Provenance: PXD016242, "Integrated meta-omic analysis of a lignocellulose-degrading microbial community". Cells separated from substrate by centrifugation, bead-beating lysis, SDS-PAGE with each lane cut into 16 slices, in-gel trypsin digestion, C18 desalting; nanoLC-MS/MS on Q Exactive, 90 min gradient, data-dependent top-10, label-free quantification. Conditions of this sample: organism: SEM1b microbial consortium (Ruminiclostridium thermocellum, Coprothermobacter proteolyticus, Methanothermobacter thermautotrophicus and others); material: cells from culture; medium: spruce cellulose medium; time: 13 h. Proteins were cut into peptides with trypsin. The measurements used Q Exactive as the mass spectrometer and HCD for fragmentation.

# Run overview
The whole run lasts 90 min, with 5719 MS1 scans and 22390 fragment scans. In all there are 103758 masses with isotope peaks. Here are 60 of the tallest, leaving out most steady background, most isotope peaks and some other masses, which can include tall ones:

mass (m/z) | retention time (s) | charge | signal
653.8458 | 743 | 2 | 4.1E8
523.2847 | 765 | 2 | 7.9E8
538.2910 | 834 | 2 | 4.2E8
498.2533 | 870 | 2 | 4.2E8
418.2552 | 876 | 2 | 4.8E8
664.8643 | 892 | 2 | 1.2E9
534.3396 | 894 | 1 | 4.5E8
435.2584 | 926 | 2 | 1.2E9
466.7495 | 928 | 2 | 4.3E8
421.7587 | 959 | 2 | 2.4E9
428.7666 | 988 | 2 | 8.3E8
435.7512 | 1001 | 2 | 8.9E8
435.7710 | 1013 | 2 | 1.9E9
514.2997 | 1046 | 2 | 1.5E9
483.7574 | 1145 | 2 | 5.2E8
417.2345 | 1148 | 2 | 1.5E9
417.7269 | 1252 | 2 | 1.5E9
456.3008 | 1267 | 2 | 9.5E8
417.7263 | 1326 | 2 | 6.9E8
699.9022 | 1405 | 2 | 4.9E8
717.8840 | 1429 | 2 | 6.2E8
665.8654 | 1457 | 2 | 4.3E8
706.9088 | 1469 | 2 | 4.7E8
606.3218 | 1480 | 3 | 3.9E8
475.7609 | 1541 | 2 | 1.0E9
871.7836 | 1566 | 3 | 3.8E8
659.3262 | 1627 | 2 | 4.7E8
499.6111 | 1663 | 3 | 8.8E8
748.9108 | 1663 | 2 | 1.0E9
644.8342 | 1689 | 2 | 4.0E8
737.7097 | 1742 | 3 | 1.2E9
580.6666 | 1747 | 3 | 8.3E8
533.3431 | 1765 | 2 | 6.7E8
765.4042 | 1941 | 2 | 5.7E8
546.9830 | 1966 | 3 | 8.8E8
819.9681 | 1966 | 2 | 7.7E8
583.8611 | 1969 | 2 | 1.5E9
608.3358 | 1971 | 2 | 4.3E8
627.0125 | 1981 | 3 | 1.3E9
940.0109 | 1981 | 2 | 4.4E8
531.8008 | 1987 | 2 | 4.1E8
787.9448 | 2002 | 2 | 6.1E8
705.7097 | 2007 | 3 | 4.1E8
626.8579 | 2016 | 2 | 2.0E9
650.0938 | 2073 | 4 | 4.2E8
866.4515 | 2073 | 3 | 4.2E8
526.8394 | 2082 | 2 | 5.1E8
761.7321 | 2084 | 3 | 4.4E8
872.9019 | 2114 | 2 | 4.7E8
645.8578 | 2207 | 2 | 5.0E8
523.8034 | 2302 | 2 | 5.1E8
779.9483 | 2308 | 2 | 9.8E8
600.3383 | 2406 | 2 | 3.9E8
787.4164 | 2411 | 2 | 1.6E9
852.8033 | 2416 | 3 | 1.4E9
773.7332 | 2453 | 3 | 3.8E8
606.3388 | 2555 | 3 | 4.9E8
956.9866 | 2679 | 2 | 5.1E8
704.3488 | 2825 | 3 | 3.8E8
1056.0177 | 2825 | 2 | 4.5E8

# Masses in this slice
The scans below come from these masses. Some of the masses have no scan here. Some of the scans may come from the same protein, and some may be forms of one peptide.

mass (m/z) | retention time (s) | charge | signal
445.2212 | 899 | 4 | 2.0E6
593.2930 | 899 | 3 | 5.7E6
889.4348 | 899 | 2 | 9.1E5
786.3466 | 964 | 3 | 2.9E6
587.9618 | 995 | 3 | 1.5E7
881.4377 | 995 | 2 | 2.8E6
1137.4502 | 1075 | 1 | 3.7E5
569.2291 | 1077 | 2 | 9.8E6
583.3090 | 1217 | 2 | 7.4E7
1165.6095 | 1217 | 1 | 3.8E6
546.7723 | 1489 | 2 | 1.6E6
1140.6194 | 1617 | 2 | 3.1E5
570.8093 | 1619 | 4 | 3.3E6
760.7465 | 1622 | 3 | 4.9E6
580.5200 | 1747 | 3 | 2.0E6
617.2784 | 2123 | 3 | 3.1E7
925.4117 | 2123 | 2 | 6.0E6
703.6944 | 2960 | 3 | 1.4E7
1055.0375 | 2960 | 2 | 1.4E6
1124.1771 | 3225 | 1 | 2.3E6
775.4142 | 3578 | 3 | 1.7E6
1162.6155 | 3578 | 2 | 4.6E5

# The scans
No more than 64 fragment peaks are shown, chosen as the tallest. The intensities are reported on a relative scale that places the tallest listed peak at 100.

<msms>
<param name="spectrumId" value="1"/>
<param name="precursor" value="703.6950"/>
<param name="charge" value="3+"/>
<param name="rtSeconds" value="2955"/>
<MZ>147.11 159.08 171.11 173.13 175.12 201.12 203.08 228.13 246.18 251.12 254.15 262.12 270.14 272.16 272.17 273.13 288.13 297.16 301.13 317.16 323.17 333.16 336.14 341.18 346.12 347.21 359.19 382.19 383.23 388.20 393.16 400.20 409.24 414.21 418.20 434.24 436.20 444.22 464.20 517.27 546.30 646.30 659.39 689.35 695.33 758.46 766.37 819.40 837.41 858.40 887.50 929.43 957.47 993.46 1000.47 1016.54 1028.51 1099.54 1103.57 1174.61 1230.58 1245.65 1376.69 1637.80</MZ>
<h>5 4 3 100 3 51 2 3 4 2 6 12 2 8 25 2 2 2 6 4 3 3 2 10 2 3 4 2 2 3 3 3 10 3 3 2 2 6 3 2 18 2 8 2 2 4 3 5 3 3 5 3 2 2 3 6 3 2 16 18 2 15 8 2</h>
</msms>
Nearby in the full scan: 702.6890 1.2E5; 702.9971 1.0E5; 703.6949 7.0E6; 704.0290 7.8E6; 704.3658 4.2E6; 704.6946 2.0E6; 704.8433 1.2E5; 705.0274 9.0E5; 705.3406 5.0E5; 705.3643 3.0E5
Fragment matches: 147.11 is y1 +K | 246.18 is y2 +V | 409.24 is y3 +Y | 546.30 is y4 +H | 659.39 is y5 +I | 758.46 is y6 +V | 887.50 is y7 +E | 1016.54 is y8 +E | 1103.57 is y9 +S | 1174.61 is y10 +A | 1245.65 is y11 +A | 1376.69 is y12 +M | 1637.80 is y15 +GGF | 819.40 is y15 2+ | 201.12 is b2 +SL | 272.16 is b3 +A | 359.19 is b4 +S | 254.15 is b3-H2O | 341.18 is b4-H2O | 173.13 is a2 | 159.08 is int AS | 171.11 is int LG | 203.08 is int MA | 228.13 is int LGG | 262.12 is int GGF | 273.13 is int HY-CO | 301.13 is int HY | 336.14 is int GFM | 346.12 is int SEE | 393.16 is int GGFM | 400.20 is int HYV | 414.21 is int IHY
Likeliest peptide: SLASLGGFMAASEEVIHYVK
Estimated probability: 99%
Protein: Putative 8-amino-7-oxononanoate synthase/2-amino-3-ketobutyrate coenzyme A ligase (Cst_c23550, L7VM73, Thermoclostridium stercorarium)

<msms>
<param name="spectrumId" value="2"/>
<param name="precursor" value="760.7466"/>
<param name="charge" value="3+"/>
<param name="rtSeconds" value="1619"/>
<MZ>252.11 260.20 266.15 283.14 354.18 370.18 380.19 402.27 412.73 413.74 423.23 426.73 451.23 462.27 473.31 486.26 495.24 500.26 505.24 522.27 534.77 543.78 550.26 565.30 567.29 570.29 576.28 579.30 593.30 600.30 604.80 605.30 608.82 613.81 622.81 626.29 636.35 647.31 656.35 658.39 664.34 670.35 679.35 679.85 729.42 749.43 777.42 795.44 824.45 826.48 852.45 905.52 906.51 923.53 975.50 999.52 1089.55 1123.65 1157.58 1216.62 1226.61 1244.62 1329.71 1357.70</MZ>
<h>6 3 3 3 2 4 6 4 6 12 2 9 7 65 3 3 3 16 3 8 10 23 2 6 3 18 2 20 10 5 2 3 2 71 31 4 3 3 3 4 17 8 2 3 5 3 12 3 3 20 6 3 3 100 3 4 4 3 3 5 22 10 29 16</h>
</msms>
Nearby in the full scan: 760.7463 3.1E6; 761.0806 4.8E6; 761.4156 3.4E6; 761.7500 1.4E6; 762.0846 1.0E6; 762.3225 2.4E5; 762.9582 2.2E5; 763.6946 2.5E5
Fragment matches: 260.20 is y2 +LK | 402.27 is y4 +AA | 473.31 is y5 +A | 658.39 is y7 +NA | 729.42 is y8 +A | 826.48 is y9 +P | 413.74 is y9 2+ | 923.53 is y10 +P | 462.27 is y10 2+ | 1123.65 is y12 +SI | 252.11 is b2 +HN | 495.24 is b4 +SR | 370.18 is b6 2+ +PF | 852.45 is b7 +I | 426.73 is b7 2+ | 999.52 is b8 +F | 500.26 is b8 2+ | 543.78 is b9 2+ +S | 1157.58 is b10 +A | 579.30 is b10 2+ | 1244.62 is b11 +S | 622.81 is b11 2+ | 1357.70 is b12 +I | 679.35 is b12 2+ | 975.50 is b19 2+ | 534.77 is b9-H2O 2+ | 570.29 is b10-H2O 2+ | 1226.61 is b11-H2O | 613.81 is b11-H2O 2+ | 670.35 is b12-H2O 2+ | 824.45 is a7 | 1216.62 is a11 | 1329.71 is a12 | 266.15 is int PPA | 283.14 is int PAN | 354.18 is int PANA | 380.19 is int PPAN | 451.23 is int PPANA | 522.27 is int PPANAA | 679.85 is b12 2+ M+1
Likeliest peptide: HNSRPFIFSASIPPANAAAALK
Estimated probability: 99%
Protein: Putative 8-amino-7-oxononanoate synthase/2-amino-3-ketobutyrate coenzyme A ligase (Cst_c23550, L7VM73, Thermoclostridium stercorarium)

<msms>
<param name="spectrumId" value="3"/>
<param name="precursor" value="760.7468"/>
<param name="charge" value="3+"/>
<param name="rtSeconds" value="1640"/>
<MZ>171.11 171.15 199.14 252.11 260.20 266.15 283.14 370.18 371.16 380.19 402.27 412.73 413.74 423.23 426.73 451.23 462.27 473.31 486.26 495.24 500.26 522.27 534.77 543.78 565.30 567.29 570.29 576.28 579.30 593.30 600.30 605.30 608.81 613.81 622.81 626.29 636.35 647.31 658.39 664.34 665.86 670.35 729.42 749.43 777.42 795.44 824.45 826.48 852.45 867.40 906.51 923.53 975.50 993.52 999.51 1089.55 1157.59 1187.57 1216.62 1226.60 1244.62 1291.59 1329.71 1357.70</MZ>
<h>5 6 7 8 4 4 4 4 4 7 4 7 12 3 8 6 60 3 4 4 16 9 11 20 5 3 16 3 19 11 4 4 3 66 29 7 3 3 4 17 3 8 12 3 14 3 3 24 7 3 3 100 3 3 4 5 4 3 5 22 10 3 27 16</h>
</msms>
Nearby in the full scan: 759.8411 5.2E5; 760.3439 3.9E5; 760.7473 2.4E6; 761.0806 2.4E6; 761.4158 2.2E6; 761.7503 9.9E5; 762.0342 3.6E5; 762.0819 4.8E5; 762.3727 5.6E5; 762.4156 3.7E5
The same precursor as scan 2 and at about the same time. Recurring here: that scan's y4, y5, y7, y8, y9, y9 2+, y10 and y10 2+.
Fragment matches: 260.20 is y2 +LK | 402.27 is y4 +AA | 473.31 is y5 +A | 658.39 is y7 +NA | 729.42 is y8 +A | 826.48 is y9 +P | 413.74 is y9 2+ | 923.53 is y10 +P | 462.27 is y10 2+ | 252.11 is b2 +HN | 495.24 is b4 +SR | 370.18 is b6 2+ +PF | 852.45 is b7 +I | 426.73 is b7 2+ | 999.51 is b8 +F | 500.26 is b8 2+ | 543.78 is b9 2+ +S | 1157.59 is b10 +A | 579.30 is b10 2+ | 1244.62 is b11 +S | 622.81 is b11 2+ | 1357.70 is b12 +I | 975.50 is b19 2+ | 906.51 is y10-NH3 | 534.77 is b9-H2O 2+ | 570.29 is b10-H2O 2+ | 1226.60 is b11-H2O | 613.81 is b11-H2O 2+ | 670.35 is b12-H2O 2+ | 824.45 is a7 | 1216.62 is a11 | 1329.71 is a12 | 266.15 is int PPA | 283.14 is int PAN | 380.19 is int PPAN | 451.23 is int PPANA | 522.27 is int PPANAA
Likeliest peptide: HNSRPFIFSASIPPANAAAALK
Estimated probability: 99%
Protein: Putative 8-amino-7-oxononanoate synthase/2-amino-3-ketobutyrate coenzyme A ligase (Cst_c23550, L7VM73, Thermoclostridium stercorarium)

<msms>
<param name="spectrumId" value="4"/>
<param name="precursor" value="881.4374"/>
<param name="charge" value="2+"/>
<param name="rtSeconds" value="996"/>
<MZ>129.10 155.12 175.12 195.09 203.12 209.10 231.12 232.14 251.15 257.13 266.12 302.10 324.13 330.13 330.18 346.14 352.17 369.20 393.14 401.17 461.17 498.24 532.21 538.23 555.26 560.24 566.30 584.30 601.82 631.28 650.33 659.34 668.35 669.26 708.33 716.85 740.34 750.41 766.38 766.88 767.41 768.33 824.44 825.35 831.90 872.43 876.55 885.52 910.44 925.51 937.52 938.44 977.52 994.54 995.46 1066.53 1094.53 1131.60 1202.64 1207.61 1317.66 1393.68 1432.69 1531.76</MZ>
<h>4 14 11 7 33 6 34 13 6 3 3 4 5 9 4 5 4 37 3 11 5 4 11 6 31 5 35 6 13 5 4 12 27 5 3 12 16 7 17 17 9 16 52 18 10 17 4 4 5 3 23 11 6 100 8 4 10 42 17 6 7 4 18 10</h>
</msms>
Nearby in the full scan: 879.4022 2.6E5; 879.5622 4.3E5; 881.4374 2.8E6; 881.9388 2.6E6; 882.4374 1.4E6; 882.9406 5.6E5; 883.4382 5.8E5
Fragment matches: 175.12 is y1 +R | 232.14 is y2 +G | 369.20 is y3 +H | 498.24 is y4 +E | 555.26 is y5 +G | 668.35 is y6 +I | 767.41 is y7 +V | 824.44 is y8 +G | 937.52 is y9 +L | 994.54 is y10 +G | 1131.60 is y11 +H | 566.30 is y11 2+ | 1202.64 is y12 +A | 601.82 is y12 2+ | 1317.66 is y13 +D | 659.34 is y13 2+ | 1432.69 is y14 +D | 716.85 is y14 2+ | 1531.76 is y15 +V | 766.38 is y15 2+ | 831.90 is y16 2+ +M | 231.12 is b2 +VM | 330.18 is b3 +V | 560.24 is b5 +DD | 631.28 is b6 +A | 768.33 is b7 +H | 825.35 is b8 +G | 938.44 is b9 +L | 995.46 is b10 +G | 1094.53 is b11 +V | 1207.61 is b12 +I | 1393.68 is b14 +GE | 352.17 is y3-NH3 | 977.52 is y10-NH3 | 708.33 is y14-NH3 2+ | 203.12 is a2 | 740.34 is a7 | 910.44 is a9 | 1066.53 is a11 | 872.43 is parent-H2O 2+ | 195.09 is int HG | 209.10 is int AH | 266.12 is int AHG | 302.10 is int DDA | 324.13 is int DAH | 330.13 is int VDD | 346.14 is int MVD | 401.17 is int VDDA | 461.17 is int MVDD | 766.88 is y15 2+ M+1
Likeliest peptide: VMVDDAHGLGVIGEHGR
Estimated probability: 99%
Protein: Putative 8-amino-7-oxononanoate synthase/2-amino-3-ketobutyrate coenzyme A ligase (Cst_c23550, L7VM73, Thermoclostridium stercorarium)

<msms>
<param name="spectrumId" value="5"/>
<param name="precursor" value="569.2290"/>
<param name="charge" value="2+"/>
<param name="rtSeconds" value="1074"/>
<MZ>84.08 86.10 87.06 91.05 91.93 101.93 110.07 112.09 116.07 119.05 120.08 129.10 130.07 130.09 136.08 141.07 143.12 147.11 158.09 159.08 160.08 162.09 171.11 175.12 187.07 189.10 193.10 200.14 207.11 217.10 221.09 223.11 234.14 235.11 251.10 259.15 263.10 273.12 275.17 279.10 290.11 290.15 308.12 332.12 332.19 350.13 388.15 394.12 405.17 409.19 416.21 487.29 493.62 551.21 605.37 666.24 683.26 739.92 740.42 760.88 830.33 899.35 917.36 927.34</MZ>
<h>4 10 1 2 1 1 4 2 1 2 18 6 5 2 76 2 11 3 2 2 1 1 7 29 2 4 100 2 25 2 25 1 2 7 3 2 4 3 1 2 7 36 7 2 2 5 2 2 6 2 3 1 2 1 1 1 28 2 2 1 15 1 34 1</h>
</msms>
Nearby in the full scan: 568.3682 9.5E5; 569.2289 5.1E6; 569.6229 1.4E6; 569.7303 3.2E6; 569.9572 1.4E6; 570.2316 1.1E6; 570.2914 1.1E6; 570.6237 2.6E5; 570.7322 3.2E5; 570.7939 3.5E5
Fragment matches: 175.12 is y1 +R | 290.15 is y2 +D | 405.17 is y3 +N[+0.9840] | 683.26 is y5 +DY | 830.33 is y6 +F | 917.36 is y7 +S | 221.09 is b2 +GY | 308.12 is b3 +S | 158.09 is y1-NH3 | 273.12 is y2-NH3 | 388.15 is y3-NH3 | 551.21 is y4-NH3 | 666.24 is y5-NH3 | 899.35 is y7-H2O | 290.11 is b3-H2O | 193.10 is a2 | 207.11 is int SF-CO | 217.10 is int SF-H2O | 223.11 is int YS-CO | 235.11 is int SF | 251.10 is int YS | 263.10 is int FD | 279.10 is int DY | 332.12 is int SFD-H2O | 350.13 is int SFD | 394.12 is int DYN[+0.9840] | 112.09 is imm(R-NH3) | 120.08 is imm(F) | 136.08 is imm(Y)
Likeliest peptide: GYSFDYN[+0.9840]DR
Estimated probability: 99%
Protein: Copper amine oxidase-like domain-containing protein (Cthe_2383, A3DI06, Acetivibrio thermocellus)

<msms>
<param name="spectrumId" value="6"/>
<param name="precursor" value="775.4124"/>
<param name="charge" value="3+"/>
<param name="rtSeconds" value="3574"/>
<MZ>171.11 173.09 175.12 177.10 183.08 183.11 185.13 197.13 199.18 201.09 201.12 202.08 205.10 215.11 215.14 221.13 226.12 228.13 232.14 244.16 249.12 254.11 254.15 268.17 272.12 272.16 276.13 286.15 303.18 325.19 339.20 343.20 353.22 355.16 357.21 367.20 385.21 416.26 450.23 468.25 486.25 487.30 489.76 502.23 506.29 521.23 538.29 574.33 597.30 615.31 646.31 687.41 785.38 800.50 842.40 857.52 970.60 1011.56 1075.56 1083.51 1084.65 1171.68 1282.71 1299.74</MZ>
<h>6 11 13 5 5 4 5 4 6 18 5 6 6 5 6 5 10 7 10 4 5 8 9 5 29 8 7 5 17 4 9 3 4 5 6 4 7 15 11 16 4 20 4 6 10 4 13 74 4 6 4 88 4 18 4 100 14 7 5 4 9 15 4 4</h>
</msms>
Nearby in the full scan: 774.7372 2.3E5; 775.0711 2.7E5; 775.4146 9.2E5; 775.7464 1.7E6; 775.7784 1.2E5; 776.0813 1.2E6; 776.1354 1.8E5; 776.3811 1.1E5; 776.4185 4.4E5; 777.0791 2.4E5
Fragment matches: 175.12 is y1 +R | 232.14 is y2 +G | 303.18 is y3 +A | 416.26 is y4 +L | 487.30 is y5 +A | 574.33 is y6 +S | 687.41 is y7 +I | 800.50 is y8 +I | 857.52 is y9 +G | 970.60 is y10 +L | 1084.65 is y11 +N | 1171.68 is y12 +S | 1299.74 is y13 +Q | 201.09 is b2 +EA | 272.12 is b3 +A | 385.21 is b4 +L | 486.25 is b5 +T | 215.11 is y2-NH3 | 286.15 is y3-NH3 | 1282.71 is y13-NH3 | 183.08 is b2-H2O | 254.11 is b3-H2O | 367.20 is b4-H2O | 468.25 is b5-H2O | 615.31 is b6-H2O | 173.09 is a2 | 357.21 is a4 | 171.11 is int LG | 177.10 is int GF-CO | 183.11 is int IS-H2O | 185.13 is int AL | 197.13 is int LT-H2O | 201.12 is int IS | 202.08 is int SN | 205.10 is int GF | 215.14 is int LT | 221.13 is int TF-CO | 228.13 is int NL | 249.12 is int TF | 254.15 is int ISA-H2O | 272.16 is int ISA | 276.13 is int FQ | 343.20 is int SALA
Likeliest peptide: EAALTFSTGFQSNLGIISALAGR
Estimated probability: 99%
Protein: Putative 8-amino-7-oxononanoate synthase/2-amino-3-ketobutyrate coenzyme A ligase (Cst_c23550, L7VM73, Thermoclostridium stercorarium)

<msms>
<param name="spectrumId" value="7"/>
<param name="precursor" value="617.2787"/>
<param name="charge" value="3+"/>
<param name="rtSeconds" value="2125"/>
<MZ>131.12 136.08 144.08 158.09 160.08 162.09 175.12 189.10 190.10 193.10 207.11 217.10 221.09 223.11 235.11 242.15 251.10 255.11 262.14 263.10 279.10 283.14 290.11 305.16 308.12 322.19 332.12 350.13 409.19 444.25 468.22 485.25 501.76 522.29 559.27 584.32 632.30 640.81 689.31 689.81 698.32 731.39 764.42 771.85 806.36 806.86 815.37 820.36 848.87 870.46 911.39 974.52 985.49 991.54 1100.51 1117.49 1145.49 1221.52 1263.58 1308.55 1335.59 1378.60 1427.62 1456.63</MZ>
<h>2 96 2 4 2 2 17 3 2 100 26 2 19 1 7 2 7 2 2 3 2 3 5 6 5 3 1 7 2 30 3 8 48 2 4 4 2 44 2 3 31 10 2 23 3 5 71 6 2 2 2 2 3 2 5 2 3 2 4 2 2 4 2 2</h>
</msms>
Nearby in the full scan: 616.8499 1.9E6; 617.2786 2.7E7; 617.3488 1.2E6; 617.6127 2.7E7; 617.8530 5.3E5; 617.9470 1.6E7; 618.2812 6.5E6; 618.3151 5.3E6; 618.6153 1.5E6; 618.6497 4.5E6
Compared with scan 5, this peptide measures about 712.37 Da heavier. The peaks in common include scan 5's b2, b3 and y1.
Fragment matches: 175.12 is y1 +R | 322.19 is y2 +F | 485.25 is y3 +Y | 584.32 is y4 +V | 731.39 is y5 +F | 444.25 is y6 2+ +R | 501.76 is y7 2+ +D | 559.27 is y8 2+ +N[+0.9840] | 640.81 is y9 2+ +Y | 698.32 is y10 2+ +D | 771.85 is y11 2+ +F | 815.37 is y12 2+ +S | 221.09 is b2 +GY | 308.12 is b3 +S | 158.09 is y1-NH3 | 305.16 is y2-NH3 | 468.22 is y3-NH3 | 870.46 is y6-NH3 | 985.49 is y7-NH3 | 1100.51 is y8-NH3 | 1263.58 is y9-NH3 | 632.30 is y9-NH3 2+ | 1378.60 is y10-NH3 | 689.31 is y10-H2O 2+ | 689.81 is y10-NH3 2+ | 806.36 is y12-H2O 2+ | 806.86 is y12-NH3 2+ | 290.11 is b3-H2O | 193.10 is a2 | 207.11 is int SF-CO | 217.10 is int SF-H2O | 223.11 is int YS-CO | 235.11 is int SF | 251.10 is int YS | 263.10 is int FD | 279.10 is int DY | 332.12 is int SFD-H2O | 350.13 is int SFD | 136.08 is imm(Y)
Likeliest peptide: GYSFDYN[+0.9840]DRFVYFR
Estimated probability: 99%
Protein: Copper amine oxidase-like domain-containing protein (Cthe_2383, A3DI06, Acetivibrio thermocellus)

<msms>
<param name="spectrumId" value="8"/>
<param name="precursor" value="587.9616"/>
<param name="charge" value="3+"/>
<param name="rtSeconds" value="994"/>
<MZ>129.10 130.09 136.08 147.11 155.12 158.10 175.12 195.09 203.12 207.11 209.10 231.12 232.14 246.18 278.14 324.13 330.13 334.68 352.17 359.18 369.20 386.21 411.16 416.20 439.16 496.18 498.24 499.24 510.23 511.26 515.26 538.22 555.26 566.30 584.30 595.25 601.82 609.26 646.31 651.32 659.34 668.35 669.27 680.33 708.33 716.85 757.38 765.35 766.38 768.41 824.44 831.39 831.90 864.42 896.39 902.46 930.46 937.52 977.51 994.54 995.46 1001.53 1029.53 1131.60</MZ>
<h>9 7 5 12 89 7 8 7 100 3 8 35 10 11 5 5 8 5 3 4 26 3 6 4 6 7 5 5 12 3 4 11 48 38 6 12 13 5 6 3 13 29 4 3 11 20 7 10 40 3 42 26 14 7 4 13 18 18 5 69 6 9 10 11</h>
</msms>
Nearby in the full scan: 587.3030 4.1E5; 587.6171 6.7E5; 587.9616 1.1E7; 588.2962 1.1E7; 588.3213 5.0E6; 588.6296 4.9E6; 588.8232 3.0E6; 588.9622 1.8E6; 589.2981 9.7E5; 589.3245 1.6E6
Same neutral mass as scan 4, at another charge and at about the same time. The peaks in common include scan 4's y10, y11, y11 2+, y12 2+, y13 2+, y14 2+, y15 2+ and y16 2+.
Fragment matches: 175.12 is y1 +R | 232.14 is y2 +G | 369.20 is y3 +H | 498.24 is y4 +E | 555.26 is y5 +G | 278.14 is y5 2+ | 668.35 is y6 +I | 334.68 is y6 2+ | 824.44 is y8 +GV | 937.52 is y9 +L | 994.54 is y10 +G | 1131.60 is y11 +H | 566.30 is y11 2+ | 601.82 is y12 2+ +A | 659.34 is y13 2+ +D | 716.85 is y14 2+ +D | 766.38 is y15 2+ +V | 511.26 is y15 3+ | 831.90 is y16 2+ +M | 231.12 is b2 +VM | 995.46 is b10 | 352.17 is y3-NH3 | 651.32 is y6-NH3 | 977.51 is y10-NH3 | 708.33 is y14-NH3 2+ | 757.38 is y15-H2O 2+ | 203.12 is a2 | 195.09 is int HG | 209.10 is int AH | 324.13 is int DAH | 330.13 is int VDD | 439.16 is int DDAH
Likeliest peptide: VMVDDAHGLGVIGEHGR
Estimated probability: 99%
Protein: Putative 8-amino-7-oxononanoate synthase/2-amino-3-ketobutyrate coenzyme A ligase (Cst_c23550, L7VM73, Thermoclostridium stercorarium)

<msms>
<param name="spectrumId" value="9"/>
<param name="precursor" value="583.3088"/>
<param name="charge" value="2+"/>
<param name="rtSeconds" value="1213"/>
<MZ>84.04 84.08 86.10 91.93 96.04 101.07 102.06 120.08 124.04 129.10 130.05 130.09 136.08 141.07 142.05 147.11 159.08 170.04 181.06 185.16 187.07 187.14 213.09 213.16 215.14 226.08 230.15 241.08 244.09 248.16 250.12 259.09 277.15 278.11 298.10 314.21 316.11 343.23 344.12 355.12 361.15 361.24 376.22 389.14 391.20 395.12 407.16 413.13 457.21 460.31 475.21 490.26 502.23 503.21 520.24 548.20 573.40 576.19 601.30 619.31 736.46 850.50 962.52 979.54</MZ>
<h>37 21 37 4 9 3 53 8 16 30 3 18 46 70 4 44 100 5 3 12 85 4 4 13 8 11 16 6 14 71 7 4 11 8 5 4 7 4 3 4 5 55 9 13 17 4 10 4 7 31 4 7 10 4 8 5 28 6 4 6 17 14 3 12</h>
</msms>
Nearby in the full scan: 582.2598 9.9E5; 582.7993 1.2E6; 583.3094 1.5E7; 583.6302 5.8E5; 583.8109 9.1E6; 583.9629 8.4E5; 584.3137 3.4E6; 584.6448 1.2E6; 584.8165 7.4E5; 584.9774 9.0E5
Fragment matches: 147.11 is y1 +K | 248.16 is y2 +T | 361.24 is y3 +I | 460.31 is y4 +V | 573.40 is y5 +L | 736.46 is y6 +Y | 850.50 is y7 +N | 979.54 is y8 +E | 187.07 is b2 +GE | 316.11 is b3 +E | 129.10 is y1-H2O | 130.09 is y1-NH3 | 230.15 is y2-H2O | 343.23 is y3-H2O | 962.52 is y8-NH3 | 298.10 is b3-H2O | 413.13 is b4-NH3 | 576.19 is b5-NH3 | 159.08 is a2 | 185.16 is int LV-CO | 187.14 is int IT-CO | 213.16 is int LV | 215.14 is int IT | 226.08 is int EN-H2O | 241.08 is int EE-H2O | 244.09 is int EN | 250.12 is int NY-CO | 259.09 is int EE | 277.15 is int YL | 278.11 is int NY | 314.21 is int VIT | 376.22 is int YLV | 389.14 is int ENY-H2O | 391.20 is int NYL | 407.16 is int ENY | 490.26 is int NYLV | 520.24 is int ENYL | 84.04 is imm(E-H2O) | 84.08 is imm(K-NH3) | 86.10 is imm(L/I) | 102.06 is imm(E) | 136.08 is imm(Y)
Likeliest peptide: GEENYLVITK
Estimated probability: 99%
Protein: Copper amine oxidase-like domain-containing protein (Cthe_2383, A3DI06, Acetivibrio thermocellus)

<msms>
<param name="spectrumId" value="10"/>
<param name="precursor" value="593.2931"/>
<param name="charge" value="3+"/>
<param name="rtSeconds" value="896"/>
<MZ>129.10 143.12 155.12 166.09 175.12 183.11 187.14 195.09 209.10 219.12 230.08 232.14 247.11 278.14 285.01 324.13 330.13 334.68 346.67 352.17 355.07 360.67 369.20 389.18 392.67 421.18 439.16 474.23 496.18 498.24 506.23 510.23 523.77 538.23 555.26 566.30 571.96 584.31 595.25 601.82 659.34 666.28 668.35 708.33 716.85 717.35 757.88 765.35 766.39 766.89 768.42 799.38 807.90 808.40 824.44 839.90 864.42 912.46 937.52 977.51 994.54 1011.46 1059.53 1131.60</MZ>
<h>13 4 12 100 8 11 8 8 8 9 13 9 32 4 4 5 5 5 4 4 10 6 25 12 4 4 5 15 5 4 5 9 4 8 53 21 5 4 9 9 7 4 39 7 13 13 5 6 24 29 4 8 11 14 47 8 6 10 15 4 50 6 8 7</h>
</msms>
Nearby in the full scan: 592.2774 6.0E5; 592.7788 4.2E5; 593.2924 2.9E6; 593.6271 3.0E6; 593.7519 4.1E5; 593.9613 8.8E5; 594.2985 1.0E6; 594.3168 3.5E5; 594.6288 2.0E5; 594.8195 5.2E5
Against scan 8, this peptide measures about 15.99 Da heavier. Shared peaks include scan 8's y9, y10, y11, y11 2+, y12 2+, y13 2+, y14 2+ and y15 2+. Shifted by that mass, divided by the ion's charge: scan 8's b2 to 247.11, b10 to 1011.46, y16 2+ to 839.90.
Fragment matches: 175.12 is y1 +R | 232.14 is y2 +G | 369.20 is y3 +H | 498.24 is y4 +E | 555.26 is y5 +G | 278.14 is y5 2+ | 668.35 is y6 +I | 334.68 is y6 2+ | 824.44 is y8 +GV | 937.52 is y9 +L | 994.54 is y10 +G | 1131.60 is y11 +H | 566.30 is y11 2+ | 601.82 is y12 2+ +A | 659.34 is y13 2+ +D | 716.85 is y14 2+ +D | 766.39 is y15 2+ +V | 839.90 is y16 2+ +M[+15.9949] | 247.11 is b2 +VM[+15.9949] | 392.67 is b7 2+ | 421.18 is b8 2+ +G | 1011.46 is b10 +LG | 506.23 is b10 2+ | 352.17 is y3-NH3 | 977.51 is y10-NH3 | 708.33 is y14-NH3 2+ | 757.88 is y15-NH3 2+ | 807.90 is y16-CH4SO 2+ | 183.11 is b2-CH4SO | 219.12 is a2 | 571.96 is parent-CH4SO 3+ | 195.09 is int HG | 209.10 is int AH | 324.13 is int DAH | 330.13 is int VDD | 439.16 is int DDAH | 717.35 is y14 2+ M+1 | 766.89 is y15 2+ M+1 | 808.40 is y16-CH4SO 2+ M+1
Likeliest peptide: VM[+15.9949]VDDAHGLGVIGEHGR
Estimated probability: 99%
Protein: Putative 8-amino-7-oxononanoate synthase/2-amino-3-ketobutyrate coenzyme A ligase (Cst_c23550, L7VM73, Thermoclostridium stercorarium)

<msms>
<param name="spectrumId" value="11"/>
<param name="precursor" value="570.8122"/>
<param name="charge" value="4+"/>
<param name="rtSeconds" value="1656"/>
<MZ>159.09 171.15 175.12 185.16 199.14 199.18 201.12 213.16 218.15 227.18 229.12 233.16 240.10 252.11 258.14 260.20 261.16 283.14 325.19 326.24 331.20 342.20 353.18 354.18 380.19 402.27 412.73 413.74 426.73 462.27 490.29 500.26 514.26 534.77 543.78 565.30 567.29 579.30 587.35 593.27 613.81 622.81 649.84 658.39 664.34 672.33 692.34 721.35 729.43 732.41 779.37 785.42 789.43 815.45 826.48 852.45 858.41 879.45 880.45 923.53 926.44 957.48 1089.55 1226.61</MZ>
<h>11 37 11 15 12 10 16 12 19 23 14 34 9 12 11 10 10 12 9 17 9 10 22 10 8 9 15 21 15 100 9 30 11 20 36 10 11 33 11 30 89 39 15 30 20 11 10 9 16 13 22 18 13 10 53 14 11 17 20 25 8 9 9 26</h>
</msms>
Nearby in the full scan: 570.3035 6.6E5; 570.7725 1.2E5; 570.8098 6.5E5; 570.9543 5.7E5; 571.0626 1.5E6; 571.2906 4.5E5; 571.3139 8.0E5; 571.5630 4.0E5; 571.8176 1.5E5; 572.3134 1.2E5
The same neutral mass as scan 3, in a different charge state and at about the same time. Recurring here: scan 3's y2, y4, y7, y8, y9, y9 2+, y10 and y10 2+.
Fragment matches: 260.20 is y2 +LK | 402.27 is y4 +AA | 658.39 is y7 +NAA | 729.43 is y8 +A | 826.48 is y9 +P | 413.74 is y9 2+ | 923.53 is y10 +P | 462.27 is y10 2+ | 252.11 is b2 +HN | 852.45 is b7 | 426.73 is b7 2+ | 500.26 is b8 2+ +F | 543.78 is b9 2+ +S | 579.30 is b10 2+ +A | 622.81 is b11 2+ +S | 721.35 is b6-H2O | 534.77 is b9-H2O 2+ | 1226.61 is b11-H2O | 613.81 is b11-H2O 2+ | 201.12 is int SI | 233.16 is int FI-CO | 261.16 is int FI | 283.14 is int PAN | 354.18 is int PANA | 380.19 is int PPAN
Likeliest peptide: HNSRPFIFSASIPPANAAAALK
Estimated probability: 98%
Protein: Putative 8-amino-7-oxononanoate synthase/2-amino-3-ketobutyrate coenzyme A ligase (Cst_c23550, L7VM73, Thermoclostridium stercorarium)

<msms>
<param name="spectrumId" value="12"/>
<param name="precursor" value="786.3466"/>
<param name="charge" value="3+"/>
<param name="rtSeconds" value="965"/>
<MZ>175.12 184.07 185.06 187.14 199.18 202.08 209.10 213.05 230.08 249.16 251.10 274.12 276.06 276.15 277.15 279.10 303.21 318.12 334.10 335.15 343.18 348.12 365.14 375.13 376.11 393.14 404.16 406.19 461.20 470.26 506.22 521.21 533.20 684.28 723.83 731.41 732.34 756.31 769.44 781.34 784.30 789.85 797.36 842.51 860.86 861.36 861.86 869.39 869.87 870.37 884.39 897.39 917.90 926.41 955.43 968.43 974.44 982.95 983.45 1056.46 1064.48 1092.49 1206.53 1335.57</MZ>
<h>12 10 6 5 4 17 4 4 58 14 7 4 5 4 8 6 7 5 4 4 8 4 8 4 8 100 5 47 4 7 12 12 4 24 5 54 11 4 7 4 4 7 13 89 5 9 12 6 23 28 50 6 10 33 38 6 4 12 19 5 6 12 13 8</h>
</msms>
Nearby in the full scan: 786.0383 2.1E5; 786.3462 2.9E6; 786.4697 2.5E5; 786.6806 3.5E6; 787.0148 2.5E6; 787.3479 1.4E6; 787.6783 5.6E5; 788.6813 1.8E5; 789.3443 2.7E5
Fragment matches: 175.12 is y1 +R | 335.15 is y2 +C[+57.0215] | 406.19 is y3 +A | 521.21 is y4 +D | 684.28 is y5 +Y | 797.36 is y6 +I | 884.39 is y7 +S | 955.43 is y8 +A | 1092.49 is y9 +H | 1206.53 is y10 +N | 1335.57 is y11 +E | 732.34 is y12 2+ +K | 789.85 is y13 2+ +D | 869.87 is y14 2+ +C[+57.0215] | 926.41 is y15 2+ +I | 982.95 is y16 2+ +I | 1064.48 is y17 2+ +Y | 230.08 is b2 +ND | 393.14 is b3 +Y | 506.22 is b4 +I | 318.12 is y2-NH3 | 723.83 is y12-NH3 2+ | 781.34 is y13-NH3 2+ | 860.86 is y14-H2O 2+ | 861.36 is y14-NH3 2+ | 917.90 is y15-NH3 2+ | 974.44 is y16-NH3 2+ | 213.05 is b2-NH3 | 375.13 is b3-H2O | 376.11 is b3-NH3 | 202.08 is a2 | 365.14 is a3 | 209.10 is int HA | 249.16 is int YI-CO | 251.10 is int DY-CO | 274.12 is int IC[+57.0215] | 276.06 is int C[+57.0215]D | 277.15 is int YI | 279.10 is int DY | 404.16 is int C[+57.0215]DK | 533.20 is int C[+57.0215]DKE | 861.86 is y14-NH3 2+ M+1 | 870.37 is y14 2+ M+1 | 983.45 is y16 2+ M+1
Likeliest peptide: NDYIIC[+57.0215]DKENHASIYDAC[+57.0215]R
Estimated probability: 99%
Protein: Putative 8-amino-7-oxononanoate synthase/2-amino-3-ketobutyrate coenzyme A ligase (Cst_c23550, L7VM73, Thermoclostridium stercorarium)

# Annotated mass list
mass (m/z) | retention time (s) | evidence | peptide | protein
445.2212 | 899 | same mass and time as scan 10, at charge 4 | VM[+15.9949]VDDAHGLGVIGEHGR | Putative 8-amino-7-oxononanoate synthase/2-amino-3-ketobutyrate coenzyme A ligase (L7VM73)
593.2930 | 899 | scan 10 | VM[+15.9949]VDDAHGLGVIGEHGR | Putative 8-amino-7-oxononanoate synthase/2-amino-3-ketobutyrate coenzyme A ligase (L7VM73)
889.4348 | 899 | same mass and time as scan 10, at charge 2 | VM[+15.9949]VDDAHGLGVIGEHGR | Putative 8-amino-7-oxononanoate synthase/2-amino-3-ketobutyrate coenzyme A ligase (L7VM73)
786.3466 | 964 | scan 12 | NDYIIC[+57.0215]DKENHASIYDAC[+57.0215]R | Putative 8-amino-7-oxononanoate synthase/2-amino-3-ketobutyrate coenzyme A ligase (L7VM73)
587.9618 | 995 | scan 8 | VMVDDAHGLGVIGEHGR | Putative 8-amino-7-oxononanoate synthase/2-amino-3-ketobutyrate coenzyme A ligase (L7VM73)
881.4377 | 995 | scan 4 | VMVDDAHGLGVIGEHGR | Putative 8-amino-7-oxononanoate synthase/2-amino-3-ketobutyrate coenzyme A ligase (L7VM73)
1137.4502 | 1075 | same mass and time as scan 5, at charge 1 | GYSFDYN[+0.9840]DR | Copper amine oxidase-like domain-containing protein (A3DI06)
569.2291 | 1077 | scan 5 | GYSFDYN[+0.9840]DR | Copper amine oxidase-like domain-containing protein (A3DI06)
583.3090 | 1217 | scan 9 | GEENYLVITK | Copper amine oxidase-like domain-containing protein (A3DI06)
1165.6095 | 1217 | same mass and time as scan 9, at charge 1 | GEENYLVITK | Copper amine oxidase-like domain-containing protein (A3DI06)
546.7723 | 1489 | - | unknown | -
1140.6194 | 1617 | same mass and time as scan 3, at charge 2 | HNSRPFIFSASIPPANAAAALK | Putative 8-amino-7-oxononanoate synthase/2-amino-3-ketobutyrate coenzyme A ligase (L7VM73)
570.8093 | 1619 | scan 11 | HNSRPFIFSASIPPANAAAALK | Putative 8-amino-7-oxononanoate synthase/2-amino-3-ketobutyrate coenzyme A ligase (L7VM73)
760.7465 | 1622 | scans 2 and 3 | HNSRPFIFSASIPPANAAAALK | Putative 8-amino-7-oxononanoate synthase/2-amino-3-ketobutyrate coenzyme A ligase (L7VM73)
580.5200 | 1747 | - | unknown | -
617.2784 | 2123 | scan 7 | GYSFDYN[+0.9840]DRFVYFR | Copper amine oxidase-like domain-containing protein (A3DI06)
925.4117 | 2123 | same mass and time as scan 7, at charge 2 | GYSFDYN[+0.9840]DRFVYFR | Copper amine oxidase-like domain-containing protein (A3DI06)
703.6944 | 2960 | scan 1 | SLASLGGFMAASEEVIHYVK | Putative 8-amino-7-oxononanoate synthase/2-amino-3-ketobutyrate coenzyme A ligase (L7VM73)
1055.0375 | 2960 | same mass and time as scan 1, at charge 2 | SLASLGGFMAASEEVIHYVK | Putative 8-amino-7-oxononanoate synthase/2-amino-3-ketobutyrate coenzyme A ligase (L7VM73)
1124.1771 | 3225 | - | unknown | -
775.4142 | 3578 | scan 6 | EAALTFSTGFQSNLGIISALAGR | Putative 8-amino-7-oxononanoate synthase/2-amino-3-ketobutyrate coenzyme A ligase (L7VM73)
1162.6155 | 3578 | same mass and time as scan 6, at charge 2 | EAALTFSTGFQSNLGIISALAGR | Putative 8-amino-7-oxononanoate synthase/2-amino-3-ketobutyrate coenzyme A ligase (L7VM73)

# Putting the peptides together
- Scans 1, 2, 3, 4, 6, 8, 10, 11 and 12: 5 peptides of Putative 8-amino-7-oxononanoate synthase/2-amino-3-ketobutyrate coenzyme A ligase (Cst_c23550, L7VM73, Thermoclostridium stercorarium). These scans cover residues 102-143, 204-220 and 242-283 of its 401 residues.
- Scans 5, 7 and 9: 3 peptides of Copper amine oxidase-like domain-containing protein (Cthe_2383, A3DI06, Acetivibrio thermocellus). These scans cover residues 279-302 of its 304 residues.